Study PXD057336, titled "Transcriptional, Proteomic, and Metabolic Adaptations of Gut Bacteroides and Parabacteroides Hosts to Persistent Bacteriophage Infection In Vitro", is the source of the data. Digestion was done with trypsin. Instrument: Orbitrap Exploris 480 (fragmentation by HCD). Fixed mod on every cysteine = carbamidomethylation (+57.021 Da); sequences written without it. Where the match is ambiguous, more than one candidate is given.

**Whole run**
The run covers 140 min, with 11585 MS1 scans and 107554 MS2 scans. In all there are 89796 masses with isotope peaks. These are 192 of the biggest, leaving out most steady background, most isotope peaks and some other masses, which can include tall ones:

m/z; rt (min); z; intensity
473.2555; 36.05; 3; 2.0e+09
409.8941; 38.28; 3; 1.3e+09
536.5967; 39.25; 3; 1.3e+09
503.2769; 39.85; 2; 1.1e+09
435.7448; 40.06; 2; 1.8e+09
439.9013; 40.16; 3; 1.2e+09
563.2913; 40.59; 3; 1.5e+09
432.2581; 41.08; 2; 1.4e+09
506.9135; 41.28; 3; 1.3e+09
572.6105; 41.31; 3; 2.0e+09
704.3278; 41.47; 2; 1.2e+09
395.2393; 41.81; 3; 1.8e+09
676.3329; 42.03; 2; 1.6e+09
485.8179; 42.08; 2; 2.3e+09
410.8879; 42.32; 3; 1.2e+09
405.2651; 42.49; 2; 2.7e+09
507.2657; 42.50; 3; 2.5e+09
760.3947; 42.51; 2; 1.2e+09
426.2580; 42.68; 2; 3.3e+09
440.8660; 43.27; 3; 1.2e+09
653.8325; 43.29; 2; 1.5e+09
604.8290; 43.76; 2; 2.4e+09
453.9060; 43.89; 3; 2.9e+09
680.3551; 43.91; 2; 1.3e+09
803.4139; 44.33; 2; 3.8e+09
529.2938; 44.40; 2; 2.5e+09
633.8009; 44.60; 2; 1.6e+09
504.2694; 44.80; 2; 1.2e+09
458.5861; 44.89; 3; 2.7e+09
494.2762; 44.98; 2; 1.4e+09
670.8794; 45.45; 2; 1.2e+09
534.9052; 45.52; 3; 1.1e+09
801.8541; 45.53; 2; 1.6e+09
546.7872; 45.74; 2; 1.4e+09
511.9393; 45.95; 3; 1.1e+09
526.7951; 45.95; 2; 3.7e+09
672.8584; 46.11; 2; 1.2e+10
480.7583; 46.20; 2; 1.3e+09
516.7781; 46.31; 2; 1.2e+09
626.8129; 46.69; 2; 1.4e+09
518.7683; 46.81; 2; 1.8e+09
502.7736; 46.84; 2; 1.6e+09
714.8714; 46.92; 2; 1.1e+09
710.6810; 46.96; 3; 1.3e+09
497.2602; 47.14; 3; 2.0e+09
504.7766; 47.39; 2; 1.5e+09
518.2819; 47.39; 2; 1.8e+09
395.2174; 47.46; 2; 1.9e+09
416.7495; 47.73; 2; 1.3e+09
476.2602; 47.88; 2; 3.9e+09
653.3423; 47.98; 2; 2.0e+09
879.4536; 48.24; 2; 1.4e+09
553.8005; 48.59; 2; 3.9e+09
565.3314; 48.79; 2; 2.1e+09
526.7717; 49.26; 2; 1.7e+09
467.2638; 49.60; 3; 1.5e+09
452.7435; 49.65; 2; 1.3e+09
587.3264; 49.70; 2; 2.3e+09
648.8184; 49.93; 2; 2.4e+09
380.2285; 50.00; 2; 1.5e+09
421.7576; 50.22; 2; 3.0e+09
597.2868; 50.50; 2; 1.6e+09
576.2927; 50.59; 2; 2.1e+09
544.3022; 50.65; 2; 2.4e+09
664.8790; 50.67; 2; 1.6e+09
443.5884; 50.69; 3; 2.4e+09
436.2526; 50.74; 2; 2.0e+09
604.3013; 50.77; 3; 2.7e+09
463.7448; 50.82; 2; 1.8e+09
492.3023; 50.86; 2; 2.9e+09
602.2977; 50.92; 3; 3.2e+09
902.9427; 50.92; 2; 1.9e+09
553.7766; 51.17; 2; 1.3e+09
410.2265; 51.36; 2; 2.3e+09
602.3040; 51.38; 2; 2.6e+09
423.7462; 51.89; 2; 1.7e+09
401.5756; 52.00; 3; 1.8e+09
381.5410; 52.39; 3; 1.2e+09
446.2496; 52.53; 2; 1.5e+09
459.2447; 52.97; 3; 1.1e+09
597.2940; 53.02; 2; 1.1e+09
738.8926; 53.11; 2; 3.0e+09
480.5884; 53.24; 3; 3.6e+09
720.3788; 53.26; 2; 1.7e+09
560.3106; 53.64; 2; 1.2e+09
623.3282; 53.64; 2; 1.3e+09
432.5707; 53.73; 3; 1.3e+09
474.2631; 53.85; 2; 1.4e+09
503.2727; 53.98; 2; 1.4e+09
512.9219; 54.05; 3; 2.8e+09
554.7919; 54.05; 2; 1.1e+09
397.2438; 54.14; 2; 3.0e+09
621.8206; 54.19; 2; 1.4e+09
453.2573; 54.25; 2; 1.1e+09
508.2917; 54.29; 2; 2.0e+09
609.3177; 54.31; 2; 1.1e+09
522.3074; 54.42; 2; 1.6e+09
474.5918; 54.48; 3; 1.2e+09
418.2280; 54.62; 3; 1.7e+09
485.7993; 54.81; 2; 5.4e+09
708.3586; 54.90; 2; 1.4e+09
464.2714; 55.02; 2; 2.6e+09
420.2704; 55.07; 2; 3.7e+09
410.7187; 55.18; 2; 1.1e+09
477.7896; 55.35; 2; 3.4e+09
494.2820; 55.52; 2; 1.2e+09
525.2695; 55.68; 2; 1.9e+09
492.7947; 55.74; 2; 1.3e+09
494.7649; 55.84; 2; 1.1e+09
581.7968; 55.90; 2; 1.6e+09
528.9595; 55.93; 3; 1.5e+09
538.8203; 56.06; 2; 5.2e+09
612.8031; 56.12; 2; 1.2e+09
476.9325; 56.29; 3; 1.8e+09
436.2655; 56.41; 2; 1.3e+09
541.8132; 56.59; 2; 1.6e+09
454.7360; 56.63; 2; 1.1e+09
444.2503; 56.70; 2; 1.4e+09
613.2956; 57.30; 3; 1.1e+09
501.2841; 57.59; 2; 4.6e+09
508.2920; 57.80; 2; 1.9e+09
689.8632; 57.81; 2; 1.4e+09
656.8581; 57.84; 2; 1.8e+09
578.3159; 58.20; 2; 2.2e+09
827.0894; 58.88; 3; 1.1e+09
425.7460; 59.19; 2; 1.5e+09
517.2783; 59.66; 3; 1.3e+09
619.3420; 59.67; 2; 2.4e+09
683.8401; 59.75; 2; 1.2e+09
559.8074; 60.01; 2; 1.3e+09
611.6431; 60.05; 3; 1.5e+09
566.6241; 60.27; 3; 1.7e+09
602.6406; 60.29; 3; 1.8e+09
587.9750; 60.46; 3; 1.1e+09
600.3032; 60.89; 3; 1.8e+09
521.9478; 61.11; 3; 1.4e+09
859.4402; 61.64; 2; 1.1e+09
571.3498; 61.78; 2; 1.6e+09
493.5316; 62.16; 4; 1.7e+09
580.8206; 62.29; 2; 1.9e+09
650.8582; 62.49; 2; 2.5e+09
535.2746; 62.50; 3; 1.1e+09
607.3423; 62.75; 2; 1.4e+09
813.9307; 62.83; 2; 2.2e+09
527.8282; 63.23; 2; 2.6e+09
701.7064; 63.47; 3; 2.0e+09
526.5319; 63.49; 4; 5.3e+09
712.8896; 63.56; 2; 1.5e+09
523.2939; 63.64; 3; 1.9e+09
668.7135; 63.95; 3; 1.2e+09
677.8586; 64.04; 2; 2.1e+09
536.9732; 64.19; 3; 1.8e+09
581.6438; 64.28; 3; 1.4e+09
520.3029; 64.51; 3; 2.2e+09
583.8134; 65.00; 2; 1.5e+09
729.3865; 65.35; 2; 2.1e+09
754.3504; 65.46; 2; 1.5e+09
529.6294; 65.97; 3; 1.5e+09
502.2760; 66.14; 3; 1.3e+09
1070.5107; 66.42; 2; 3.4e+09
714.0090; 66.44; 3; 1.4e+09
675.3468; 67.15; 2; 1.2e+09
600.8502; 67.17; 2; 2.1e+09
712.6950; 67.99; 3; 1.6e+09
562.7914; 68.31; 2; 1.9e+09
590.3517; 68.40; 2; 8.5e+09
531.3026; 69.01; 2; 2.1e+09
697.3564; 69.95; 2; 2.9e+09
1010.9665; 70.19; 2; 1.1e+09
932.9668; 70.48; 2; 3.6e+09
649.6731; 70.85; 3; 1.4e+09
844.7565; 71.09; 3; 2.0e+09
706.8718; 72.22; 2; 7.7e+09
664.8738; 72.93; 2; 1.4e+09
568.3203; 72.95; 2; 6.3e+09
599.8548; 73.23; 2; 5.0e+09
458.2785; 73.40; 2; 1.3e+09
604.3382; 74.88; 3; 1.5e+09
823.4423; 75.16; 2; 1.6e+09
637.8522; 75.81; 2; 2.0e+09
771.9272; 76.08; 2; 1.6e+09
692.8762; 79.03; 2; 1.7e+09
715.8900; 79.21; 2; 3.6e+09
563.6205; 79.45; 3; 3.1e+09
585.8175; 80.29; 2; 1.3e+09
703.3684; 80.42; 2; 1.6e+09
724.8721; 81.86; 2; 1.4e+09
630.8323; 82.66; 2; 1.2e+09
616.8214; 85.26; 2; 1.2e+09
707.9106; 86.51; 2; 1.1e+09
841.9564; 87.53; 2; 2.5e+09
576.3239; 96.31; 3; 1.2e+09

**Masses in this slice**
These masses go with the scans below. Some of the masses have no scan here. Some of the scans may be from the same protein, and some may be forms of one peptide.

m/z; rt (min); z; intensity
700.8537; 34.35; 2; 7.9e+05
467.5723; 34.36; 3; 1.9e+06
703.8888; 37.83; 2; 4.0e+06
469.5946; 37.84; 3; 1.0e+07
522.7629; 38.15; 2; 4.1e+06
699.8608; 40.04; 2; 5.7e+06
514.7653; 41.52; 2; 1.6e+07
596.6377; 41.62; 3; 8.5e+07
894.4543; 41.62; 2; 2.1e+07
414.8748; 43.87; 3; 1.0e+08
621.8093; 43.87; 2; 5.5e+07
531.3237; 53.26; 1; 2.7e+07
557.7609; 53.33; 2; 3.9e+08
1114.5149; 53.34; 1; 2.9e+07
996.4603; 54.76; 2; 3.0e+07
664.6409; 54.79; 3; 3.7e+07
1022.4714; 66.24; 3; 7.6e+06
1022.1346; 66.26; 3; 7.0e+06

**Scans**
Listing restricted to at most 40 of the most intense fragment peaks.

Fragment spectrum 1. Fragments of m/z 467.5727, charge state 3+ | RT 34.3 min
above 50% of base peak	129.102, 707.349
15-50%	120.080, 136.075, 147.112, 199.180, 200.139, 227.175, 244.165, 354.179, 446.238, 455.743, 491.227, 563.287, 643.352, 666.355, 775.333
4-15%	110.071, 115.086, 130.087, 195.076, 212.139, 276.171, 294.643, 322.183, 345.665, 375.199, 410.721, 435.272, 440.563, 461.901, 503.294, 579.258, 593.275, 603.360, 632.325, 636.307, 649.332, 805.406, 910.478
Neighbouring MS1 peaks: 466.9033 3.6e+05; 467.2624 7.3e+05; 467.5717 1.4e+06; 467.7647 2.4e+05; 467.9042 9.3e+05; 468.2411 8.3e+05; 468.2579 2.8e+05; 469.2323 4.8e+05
Sequences that fit:
- M(ox)KTNPFYKNNK | 0.99
Peak annotations: imm F at 120.080 | y1-H2O at 129.102 | y1-NH3 at 130.087 | imm Y at 136.075 | y1 at 147.112 | b2-CH4SO at 212.139 | b5^2 at 294.643 | y3 at 375.199 | p-CH4SO^3 at 446.238 | y7^2 at 455.743 | b4 at 491.227 | y4 at 503.294 | y9^2 at 563.287 | y5-NH3 at 649.332 | y5 at 666.355 | y7 at 910.478

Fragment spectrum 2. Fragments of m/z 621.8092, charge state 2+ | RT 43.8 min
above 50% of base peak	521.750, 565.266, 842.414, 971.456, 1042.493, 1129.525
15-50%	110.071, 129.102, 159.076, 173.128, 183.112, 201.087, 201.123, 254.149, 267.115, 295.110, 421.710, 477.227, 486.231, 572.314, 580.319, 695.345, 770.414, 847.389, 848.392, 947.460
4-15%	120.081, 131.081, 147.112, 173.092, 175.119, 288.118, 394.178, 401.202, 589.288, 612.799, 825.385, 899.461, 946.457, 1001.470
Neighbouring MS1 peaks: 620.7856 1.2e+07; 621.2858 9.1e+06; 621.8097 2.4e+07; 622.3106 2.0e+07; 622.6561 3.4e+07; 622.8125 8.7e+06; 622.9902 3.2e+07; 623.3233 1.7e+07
Sequences that fit:
- LSAEFDNYRK | 0.99
Peak annotations: imm F at 120.081 | y1-H2O at 129.102 | SA-CO internal at 131.081 | y1 at 147.112 | SA internal at 159.076 | AE-CO internal at 173.092 | a2 at 173.128 | b2-H2O at 183.112 | AE internal at 201.087 | b2 at 201.123 | b3-H2O at 254.149 | SAE internal at 288.118 | b4 at 401.202 | y6^2 at 421.710 | y7-H2O^2 at 477.227 | y7^2 at 486.231 | y8^2 at 521.750 | y9^2 at 565.266 | y4 at 580.319 | p-H2O^2 at 612.799 | y5 at 695.345 | y6-NH3 at 825.385 | y6 at 842.414 | y7 at 971.456 | y8 at 1042.493 | y9 at 1129.525

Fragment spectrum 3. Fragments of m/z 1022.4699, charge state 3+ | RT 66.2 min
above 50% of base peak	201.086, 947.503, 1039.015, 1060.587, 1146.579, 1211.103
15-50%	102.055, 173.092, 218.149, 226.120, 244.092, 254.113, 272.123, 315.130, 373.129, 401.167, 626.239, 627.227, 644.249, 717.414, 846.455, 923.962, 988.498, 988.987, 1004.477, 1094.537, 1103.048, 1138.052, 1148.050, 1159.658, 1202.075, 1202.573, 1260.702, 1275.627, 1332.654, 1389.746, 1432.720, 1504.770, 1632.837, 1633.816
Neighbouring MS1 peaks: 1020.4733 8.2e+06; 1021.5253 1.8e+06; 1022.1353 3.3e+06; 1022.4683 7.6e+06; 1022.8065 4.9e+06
Sequences that fit:
- EAAENEESQTEDVQDETVLTEEEKLAK picked at isotope +1 | 0.98
Peak annotations: a1 at 102.055 | a2 at 173.092 | b2 at 201.086 | y2 at 218.149 | EN internal at 244.092 | b3-H2O at 254.113 | b3 at 272.123 | AEN internal at 315.130 | b4 at 401.167 | b6-H2O at 626.239 | b6-NH3 at 627.227 | b6 at 644.249 | y6 at 717.414 | y7 at 846.455 | y16^2 at 923.962 | y8 at 947.503 | y17^2 at 988.498 | y18^2 at 1039.015 | y9 at 1060.587 | y19-NH3^2 at 1094.537 | y19^2 at 1103.048 | y20-NH3^2 at 1138.052 | y10 at 1159.658 | y21-H2O^2 at 1202.075 | y21-NH3^2 at 1202.573 | y11 at 1260.702 | y12 at 1389.746 | y13 at 1504.770 | y14 at 1632.837

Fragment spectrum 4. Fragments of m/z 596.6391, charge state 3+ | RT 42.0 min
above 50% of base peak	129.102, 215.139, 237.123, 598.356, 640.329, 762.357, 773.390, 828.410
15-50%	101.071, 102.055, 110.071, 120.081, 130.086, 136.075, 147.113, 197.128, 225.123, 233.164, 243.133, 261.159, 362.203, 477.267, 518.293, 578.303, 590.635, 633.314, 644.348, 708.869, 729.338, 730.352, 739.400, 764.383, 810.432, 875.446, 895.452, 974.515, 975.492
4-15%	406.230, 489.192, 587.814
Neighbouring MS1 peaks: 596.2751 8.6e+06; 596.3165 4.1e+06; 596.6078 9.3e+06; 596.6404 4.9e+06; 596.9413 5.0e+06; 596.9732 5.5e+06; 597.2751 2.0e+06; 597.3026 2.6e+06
Sequences that fit:
- ELEEANKVIEDQKDK | 0.99
Peak annotations: imm Q at 101.071 | a1 at 102.055 | y1-H2O at 129.102 | y1-NH3 at 130.086 | y1 at 147.113 | a2 at 215.139 | b2-H2O at 225.123 | b2 at 243.133 | y4 at 518.293 | b10^2 at 578.303 | p-H2O^3 at 590.635 | y5 at 633.314 | y11^2 at 644.348 | y12^2 at 708.869 | y6 at 762.357 | y13-H2O^2 at 764.383 | y13^2 at 773.390 | y7 at 875.446 | b8-H2O at 895.452 | y8 at 974.515
Apparently also in the isolation window: TYGGHGEQM(ox)AVYASTAK/3 at m/z 596.27, with y4 at 406.230 | y5 at 477.267 | y6 at 640.329 | y7 at 739.400 | y8 at 810.432

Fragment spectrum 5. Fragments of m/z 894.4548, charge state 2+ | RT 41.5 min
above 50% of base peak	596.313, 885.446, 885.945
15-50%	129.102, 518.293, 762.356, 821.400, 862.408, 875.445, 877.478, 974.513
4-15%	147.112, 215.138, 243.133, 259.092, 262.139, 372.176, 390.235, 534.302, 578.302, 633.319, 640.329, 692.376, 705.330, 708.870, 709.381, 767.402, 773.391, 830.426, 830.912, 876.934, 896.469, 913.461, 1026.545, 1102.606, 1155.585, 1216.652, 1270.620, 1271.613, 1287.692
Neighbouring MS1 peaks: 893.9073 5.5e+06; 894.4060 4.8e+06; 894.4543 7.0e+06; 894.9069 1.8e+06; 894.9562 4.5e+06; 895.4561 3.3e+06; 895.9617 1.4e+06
The same neutral mass as scan 4, in a different charge state and at about the same time. Shared peaks include scan 4's y1, y4, y5, y6, y7, y8, y12^2 and y13^2.
Sequences that fit:
- ELEEANKVIEDQKDK | 0.99
Peak annotations: y1-H2O at 129.102 | y1 at 147.112 | a2 at 215.138 | b2 at 243.133 | EE internal at 259.092 | y2 at 262.139 | b3 at 372.176 | y3 at 390.235 | y4 at 518.293 | b10^2 at 578.302 | y5 at 633.319 | y12^2 at 708.870 | y6 at 762.356 | y13^2 at 773.391 | b14^2 at 821.400 | y7 at 875.445 | p-H2O^2 at 885.446 | p-NH3^2 at 885.945 | b8 at 913.461 | y8 at 974.513 | b9 at 1026.545 | y9 at 1102.606 | b10 at 1155.585 | y10 at 1216.652 | b11 at 1270.620 | b11 isotope at 1271.613 | y11 at 1287.692

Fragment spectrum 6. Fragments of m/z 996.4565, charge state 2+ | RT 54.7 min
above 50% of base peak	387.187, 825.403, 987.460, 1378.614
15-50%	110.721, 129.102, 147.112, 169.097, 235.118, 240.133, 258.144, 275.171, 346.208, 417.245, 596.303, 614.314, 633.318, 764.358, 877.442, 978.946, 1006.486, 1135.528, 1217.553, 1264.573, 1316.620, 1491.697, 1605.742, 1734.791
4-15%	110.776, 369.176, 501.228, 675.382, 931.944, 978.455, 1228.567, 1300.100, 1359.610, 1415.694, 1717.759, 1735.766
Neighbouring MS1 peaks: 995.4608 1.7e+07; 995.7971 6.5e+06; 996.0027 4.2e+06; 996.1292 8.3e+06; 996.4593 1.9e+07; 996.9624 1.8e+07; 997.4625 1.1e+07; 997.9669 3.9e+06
Sequences that fit:
- EKENINEEELMSEAAQK | 0.90
Peak annotations: y1-H2O at 129.102 | y1 at 147.112 | b2-H2O at 240.133 | b2 at 258.144 | y2 at 275.171 | y3 at 346.208 | b3-H2O at 369.176 | b3 at 387.187 | y4 at 417.245 | b4 at 501.228 | b5-H2O at 596.303 | b5 at 614.314 | y6 at 633.318 | y7 at 764.358 | y8 at 877.442 | y16^2 at 931.944 | p-H2O^2 at 987.460 | y9 at 1006.486 | y10 at 1135.528 | b10 at 1228.567 | y11 at 1264.573 | b11 at 1359.610 | y12 at 1378.614 | y13 at 1491.697 | y14 at 1605.742 | b15 at 1717.759 | y15 at 1734.791
Apparently also in the isolation window: ILDPHVVGEEHYEVAQR/2 at m/z 996.00, with b6 at 675.382 | y10 at 1217.553 | y11 at 1316.620 | y12 at 1415.694

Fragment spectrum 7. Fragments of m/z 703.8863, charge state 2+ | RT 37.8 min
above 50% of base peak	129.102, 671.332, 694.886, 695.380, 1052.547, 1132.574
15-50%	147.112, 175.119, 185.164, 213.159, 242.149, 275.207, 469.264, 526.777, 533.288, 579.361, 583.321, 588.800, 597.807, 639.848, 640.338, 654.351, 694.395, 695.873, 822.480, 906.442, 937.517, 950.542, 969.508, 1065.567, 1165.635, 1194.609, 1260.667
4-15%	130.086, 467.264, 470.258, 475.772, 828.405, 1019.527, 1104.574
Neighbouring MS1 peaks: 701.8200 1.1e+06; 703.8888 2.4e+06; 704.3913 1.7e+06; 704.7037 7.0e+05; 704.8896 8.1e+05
Sequences that fit:
- VIEDQKDKYLR | 0.99
Peak annotations: y1 at 175.119 | a2 at 185.164 | b2 at 213.159 | y7-NH3^2 at 467.264 | y7^2 at 475.772 | y8^2 at 533.288 | y4 at 579.361 | y9-H2O^2 at 588.800 | y9^2 at 597.807 | y10^2 at 654.351 | y5 at 694.395 | p-H2O^2 at 694.886 | y6 at 822.480 | b7 at 828.405 | y7 at 950.542 | y8 at 1065.567 | y9 at 1194.609

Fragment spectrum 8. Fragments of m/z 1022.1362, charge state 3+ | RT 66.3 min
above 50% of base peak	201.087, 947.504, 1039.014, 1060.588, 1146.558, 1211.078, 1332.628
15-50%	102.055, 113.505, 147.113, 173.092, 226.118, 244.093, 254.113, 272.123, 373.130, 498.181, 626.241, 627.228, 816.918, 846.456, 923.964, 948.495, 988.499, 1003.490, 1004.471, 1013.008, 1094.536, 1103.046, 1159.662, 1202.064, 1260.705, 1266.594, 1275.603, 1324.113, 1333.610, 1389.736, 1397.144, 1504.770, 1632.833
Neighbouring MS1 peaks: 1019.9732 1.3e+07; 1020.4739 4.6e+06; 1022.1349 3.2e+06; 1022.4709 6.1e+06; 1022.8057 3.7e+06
Sequences that fit:
- EAAENEESQTEDVQDETVLTEEEKLAK | 0.99
Peak annotations: a1 at 102.055 | y1 at 147.113 | a2 at 173.092 | b2 at 201.087 | EN internal at 244.093 | b3-H2O at 254.113 | b3 at 272.123 | b5-NH3 at 498.181 | b6-H2O at 626.241 | b6-NH3 at 627.228 | y14^2 at 816.918 | y7 at 846.456 | y16^2 at 923.964 | y8 at 947.504 | y17^2 at 988.499 | y18^2 at 1039.014 | y9 at 1060.588 | y19-NH3^2 at 1094.536 | y19^2 at 1103.046 | y20^2 at 1146.558 | y10 at 1159.662 | y21-H2O^2 at 1202.064 | y21^2 at 1211.078 | y11 at 1260.705 | y22-H2O^2 at 1266.594 | y22^2 at 1275.603 | y23-NH3^2 at 1324.113 | y23^2 at 1332.628 | y12 at 1389.736 | y24^2 at 1397.144 | y13 at 1504.770 | y14 at 1632.833

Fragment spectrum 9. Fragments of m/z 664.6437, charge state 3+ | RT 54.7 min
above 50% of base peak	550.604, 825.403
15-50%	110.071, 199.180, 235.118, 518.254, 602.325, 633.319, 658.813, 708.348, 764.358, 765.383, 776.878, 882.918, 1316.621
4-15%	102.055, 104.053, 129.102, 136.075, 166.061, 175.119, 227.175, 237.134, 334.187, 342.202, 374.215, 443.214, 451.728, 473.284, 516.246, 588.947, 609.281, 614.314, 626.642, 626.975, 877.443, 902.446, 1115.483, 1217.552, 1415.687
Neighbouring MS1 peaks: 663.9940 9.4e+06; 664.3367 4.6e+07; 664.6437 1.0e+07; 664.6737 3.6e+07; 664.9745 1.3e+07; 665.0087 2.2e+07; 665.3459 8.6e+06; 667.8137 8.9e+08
The same neutral mass as scan 6, in a different charge state and at about the same time. The peaks in common include that scan's b5, y6, y7 and y8.
Sequences that fit:
- EKENINEEELMSEAAQK | 0.90
Peak annotations: a1 at 102.055 | imm M at 104.053 | y1-H2O at 129.102 | b5 at 614.314 | y6 at 633.319 | y7 at 764.358 | y8 at 877.443 | b9 at 1115.483
Apparently also in the isolation window: ILDPHVVGEEHYEVAQR/3 at m/z 664.34, with y1 at 175.119 | b2 at 227.175 | b3 at 342.202 | y3 at 374.215 | y4 at 473.284 | y5 at 602.325 | y6 at 765.383 | y7 at 902.446 | y10 at 1217.552 | y11 at 1316.621 | y12 at 1415.687

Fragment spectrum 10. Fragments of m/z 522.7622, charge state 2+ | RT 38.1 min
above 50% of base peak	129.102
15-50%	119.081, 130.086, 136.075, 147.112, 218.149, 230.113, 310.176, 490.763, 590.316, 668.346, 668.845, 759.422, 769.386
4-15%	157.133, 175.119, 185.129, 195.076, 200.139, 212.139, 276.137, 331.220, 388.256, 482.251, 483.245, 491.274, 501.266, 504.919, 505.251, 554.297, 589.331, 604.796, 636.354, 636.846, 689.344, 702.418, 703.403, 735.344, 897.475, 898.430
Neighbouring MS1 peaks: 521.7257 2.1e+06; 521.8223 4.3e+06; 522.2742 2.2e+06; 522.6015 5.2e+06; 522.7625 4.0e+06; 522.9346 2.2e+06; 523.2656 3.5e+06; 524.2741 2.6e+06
Relative to scan 1, the neutral mass is about 356.19 Da lighter. Recurring here: that scan's y1. Shifted by that mass: that scan's y5 to 310.176 (y2 here), y7 to 554.297 (y4 here).
Sequences that fit:
- M(ox)KTNPFYK | 0.99
Peak annotations: y1-H2O at 129.102 | y1-NH3 at 130.086 | imm Y at 136.075 | y1 at 147.112 | b2-CH4SO at 212.139 | b2 at 276.137 | y2 at 310.176 | p-CH4SO^2 at 490.763 | y4 at 554.297 | b6 at 735.344 | y6 at 769.386 | y7 at 897.475

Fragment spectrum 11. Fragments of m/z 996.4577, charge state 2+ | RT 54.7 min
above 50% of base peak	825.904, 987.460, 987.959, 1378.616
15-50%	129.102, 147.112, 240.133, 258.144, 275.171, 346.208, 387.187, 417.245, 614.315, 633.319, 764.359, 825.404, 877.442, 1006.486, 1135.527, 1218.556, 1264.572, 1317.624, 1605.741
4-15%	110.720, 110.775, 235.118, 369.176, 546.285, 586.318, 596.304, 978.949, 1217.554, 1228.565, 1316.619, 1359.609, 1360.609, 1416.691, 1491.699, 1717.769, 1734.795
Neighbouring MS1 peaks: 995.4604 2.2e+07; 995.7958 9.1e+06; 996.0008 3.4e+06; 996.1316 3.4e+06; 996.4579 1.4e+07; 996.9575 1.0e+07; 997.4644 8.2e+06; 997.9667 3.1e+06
The same precursor as scan 6 and at about the same time. Recurring here: that scan's y8, y9, y10, y11, y12, y13, y14 and y15.
Sequences that fit:
- EKENINEEELMSEAAQK | 0.90
Peak annotations: y1-H2O at 129.102 | y1 at 147.112 | b2-H2O at 240.133 | b2 at 258.144 | y2 at 275.171 | y3 at 346.208 | b3-H2O at 369.176 | b3 at 387.187 | y4 at 417.245 | y5 at 546.285 | a5 at 586.318 | b5-H2O at 596.304 | b5 at 614.315 | y6 at 633.319 | y7 at 764.359 | y8 at 877.442 | p-H2O^2 at 987.460 | p-NH3^2 at 987.959 | y9 at 1006.486 | y10 at 1135.527 | b10 at 1228.565 | y11 at 1264.572 | b11 at 1359.609 | y12-H2O at 1360.609 | y12 at 1378.616 | y13 at 1491.699 | y14 at 1605.741 | b15 at 1717.769 | y15 at 1734.795

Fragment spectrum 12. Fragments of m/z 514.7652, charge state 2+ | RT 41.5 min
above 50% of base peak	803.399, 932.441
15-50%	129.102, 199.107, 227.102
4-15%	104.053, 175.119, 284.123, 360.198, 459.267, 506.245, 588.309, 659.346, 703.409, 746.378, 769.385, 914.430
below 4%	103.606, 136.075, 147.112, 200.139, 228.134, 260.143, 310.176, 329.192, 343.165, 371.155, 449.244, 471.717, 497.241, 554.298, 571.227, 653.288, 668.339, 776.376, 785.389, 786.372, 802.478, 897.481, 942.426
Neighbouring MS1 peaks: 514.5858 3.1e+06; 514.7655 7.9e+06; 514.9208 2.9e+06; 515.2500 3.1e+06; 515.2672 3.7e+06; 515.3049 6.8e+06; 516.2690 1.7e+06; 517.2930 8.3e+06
Compared with scan 10, the neutral mass is about 15.99 Da lighter. The peaks in common include scan 10's y1, y2, y4, y6 and y7. Moved by the same mass: that scan's b2 to 260.143.
Sequences that fit:
- MKTNPFYK | 0.90
Peak annotations: imm M at 104.053 | y1-H2O at 129.102 | imm Y at 136.075 | y1 at 147.112 | b2 at 260.143 | y2 at 310.176 | y7^2 at 449.244 | y4 at 554.298 | y5 at 668.339 | y6 at 769.385 | y7 at 897.481

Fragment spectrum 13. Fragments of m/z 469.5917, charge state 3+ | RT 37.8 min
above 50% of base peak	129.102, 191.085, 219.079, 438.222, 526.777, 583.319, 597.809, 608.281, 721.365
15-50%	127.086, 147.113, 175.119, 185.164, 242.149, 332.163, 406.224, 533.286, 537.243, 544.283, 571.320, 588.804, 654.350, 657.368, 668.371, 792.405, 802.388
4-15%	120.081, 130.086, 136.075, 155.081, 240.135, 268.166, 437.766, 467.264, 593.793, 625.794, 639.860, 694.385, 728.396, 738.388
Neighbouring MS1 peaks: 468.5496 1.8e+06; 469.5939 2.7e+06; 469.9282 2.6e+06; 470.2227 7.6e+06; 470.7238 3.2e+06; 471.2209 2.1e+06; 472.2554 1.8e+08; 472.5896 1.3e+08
The same neutral mass as scan 7, at another charge and at about the same time. The peaks in common include that scan's y1, y5, y8^2, y9^2 and y10^2.
Sequences that fit:
- VIEDQKDKYLR | 0.99
Peak annotations: imm Y at 136.075 | y1 at 175.119 | a2 at 185.164 | y7-NH3^2 at 467.264 | y8^2 at 533.286 | y9-H2O^2 at 588.804 | y9^2 at 597.809 | y10^2 at 654.350 | y5 at 694.385
Apparently also in the isolation window: M(ox)AIANTM(ox)R/2 at m/z 470.22, with b2 at 219.079 | b3 at 332.163 | y4 at 537.243 | y5 at 608.281 | y6 at 721.365 | y7 at 792.405

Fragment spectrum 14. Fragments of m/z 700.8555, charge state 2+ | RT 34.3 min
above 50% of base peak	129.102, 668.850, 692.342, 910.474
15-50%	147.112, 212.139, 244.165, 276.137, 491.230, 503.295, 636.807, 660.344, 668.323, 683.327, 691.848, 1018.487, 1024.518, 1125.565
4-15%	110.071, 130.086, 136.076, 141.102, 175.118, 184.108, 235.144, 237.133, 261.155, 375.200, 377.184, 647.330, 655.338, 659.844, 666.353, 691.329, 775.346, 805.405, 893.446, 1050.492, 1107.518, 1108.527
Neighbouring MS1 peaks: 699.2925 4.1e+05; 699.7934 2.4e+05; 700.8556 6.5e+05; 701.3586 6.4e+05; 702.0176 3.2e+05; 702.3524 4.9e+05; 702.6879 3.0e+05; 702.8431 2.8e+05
The same neutral mass as scan 1, in a different charge state and at about the same time. Shared peaks include that scan's b4, y1, y3, y4, y5 and y7.
Sequences that fit:
- M(ox)KTNPFYKNNK | 0.99
Peak annotations: y1-H2O at 129.102 | y1-NH3 at 130.086 | imm Y at 136.076 | y1 at 147.112 | b2-CH4SO at 212.139 | y2 at 261.155 | b2 at 276.137 | y3 at 375.200 | b3 at 377.184 | b4 at 491.230 | y4 at 503.295 | y5 at 666.353 | p-CH4SO^2 at 668.850 | p-H2O^2 at 691.848 | p-NH3^2 at 692.342 | y7-NH3 at 893.446 | y7 at 910.474 | y8 at 1024.518 | y9 at 1125.565

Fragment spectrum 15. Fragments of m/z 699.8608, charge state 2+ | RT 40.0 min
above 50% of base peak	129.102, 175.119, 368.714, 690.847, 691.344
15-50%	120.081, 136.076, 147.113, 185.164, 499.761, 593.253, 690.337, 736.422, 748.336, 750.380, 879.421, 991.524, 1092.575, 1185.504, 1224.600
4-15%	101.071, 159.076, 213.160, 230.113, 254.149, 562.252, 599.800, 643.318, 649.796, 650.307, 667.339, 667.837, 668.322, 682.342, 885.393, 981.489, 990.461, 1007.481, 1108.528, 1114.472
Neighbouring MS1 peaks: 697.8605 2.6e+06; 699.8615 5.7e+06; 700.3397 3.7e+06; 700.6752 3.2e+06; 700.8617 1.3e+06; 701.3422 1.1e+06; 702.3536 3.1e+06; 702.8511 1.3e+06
Relative to scan 2, this peptide measures about 156.10 Da heavier. Moved by the same mass, divided by the ion's charge: scan 2's y4 to 736.422 (y5 here), y6^2 to 499.761 (y7^2 here), y8^2 to 599.800 (y9^2 here), y9^2 to 643.318 (y10^2 here).
Sequences that fit:
- LSAEFDNYRKR | 0.99
Peak annotations: imm F at 120.081 | imm Y at 136.076 | SA internal at 159.076 | y1 at 175.119 | b3-H2O at 254.149 | y5^2 at 368.714 | y7^2 at 499.761 | y9^2 at 599.800 | y10^2 at 643.318 | p-H2O^2 at 690.847 | p-NH3^2 at 691.344 | y5 at 736.422 | y7-NH3 at 981.489 | b10 at 1224.600
Apparently also in the isolation window: IKQTYGNGETQEGTQSMVK/3 at m/z 700.34, with y1 at 147.113 | y7 at 750.380 | y8 at 879.421 | y9 at 1007.481 | y10 at 1108.528

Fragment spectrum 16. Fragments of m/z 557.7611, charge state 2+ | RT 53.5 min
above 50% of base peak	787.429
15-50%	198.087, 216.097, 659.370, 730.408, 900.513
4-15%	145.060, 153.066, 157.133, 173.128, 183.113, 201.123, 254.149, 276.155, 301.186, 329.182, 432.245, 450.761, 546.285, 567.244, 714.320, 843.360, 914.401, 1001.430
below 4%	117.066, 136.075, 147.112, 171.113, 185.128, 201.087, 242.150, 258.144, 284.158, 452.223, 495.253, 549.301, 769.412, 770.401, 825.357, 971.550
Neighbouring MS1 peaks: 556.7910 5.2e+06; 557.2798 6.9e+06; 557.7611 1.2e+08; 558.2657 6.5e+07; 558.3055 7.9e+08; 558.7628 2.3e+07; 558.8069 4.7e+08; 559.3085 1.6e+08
Compared with scan 2, the neutral mass is about 128.10 Da lighter. Recurring here: that scan's b2. Shifted by that mass: that scan's y4 to 452.223 (y3 here), y6 to 714.320 (y5 here), y7 to 843.360 (y6 here), y8 to 914.401 (y7 here), y9 to 1001.430 (y8 here).
Sequences that fit:
- LSAEFDNYR | 0.99
Peak annotations: imm Y at 136.075 | a2 at 173.128 | b2-H2O at 183.113 | b2 at 201.123 | b3-H2O at 254.149 | y3 at 452.223 | y5 at 714.320 | y6-H2O at 825.357 | y6 at 843.360 | y7 at 914.401 | y8 at 1001.430
Apparently also in the isolation window: GSALGALNGVEK/2 at m/z 558.30, with b2 at 145.060 | y1 at 147.112 | b3 at 216.097 | y2 at 276.155 | b4 at 329.182 | y4 at 432.245 | y5 at 546.285 | y6 at 659.370 | y7 at 730.408 | y8 at 787.429 | y9 at 900.513 | y10 at 971.550

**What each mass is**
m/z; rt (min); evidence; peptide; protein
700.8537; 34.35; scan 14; M(ox)KTNPFYKNNK; grpE
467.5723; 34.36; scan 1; M(ox)KTNPFYKNNK; grpE
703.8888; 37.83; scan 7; VIEDQKDKYLR; grpE
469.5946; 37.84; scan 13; VIEDQKDKYLR; grpE
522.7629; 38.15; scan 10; M(ox)KTNPFYK; grpE
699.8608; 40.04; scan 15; LSAEFDNYRKR; grpE
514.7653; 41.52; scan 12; MKTNPFYK; grpE
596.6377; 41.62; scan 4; ELEEANKVIEDQKDK; grpE
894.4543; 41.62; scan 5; ELEEANKVIEDQKDK; grpE
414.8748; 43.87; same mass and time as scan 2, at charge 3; LSAEFDNYRK; grpE
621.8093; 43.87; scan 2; LSAEFDNYRK; grpE
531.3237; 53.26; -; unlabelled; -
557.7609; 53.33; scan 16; LSAEFDNYR; grpE
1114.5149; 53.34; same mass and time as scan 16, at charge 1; LSAEFDNYR; grpE
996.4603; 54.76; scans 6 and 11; EKENINEEELMSEAAQK; grpE
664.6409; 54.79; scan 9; EKENINEEELMSEAAQK; grpE
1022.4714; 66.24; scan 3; EAAENEESQTEDVQDETVLTEEEKLAK picked at isotope +1; grpE
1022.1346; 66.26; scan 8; EAAENEESQTEDVQDETVLTEEEKLAK; grpE

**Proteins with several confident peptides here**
- Scans 1, 2, 3, 4, 5, 6, 7, 8, 9, 10, 11, 12, 13, 14, 15 and 16: 9 peptides of Protein GrpE (grpE, A0A412PC11, Bacteroides intestinalis). These scans cover residues 1-11 and 19-91 of its 210 residues.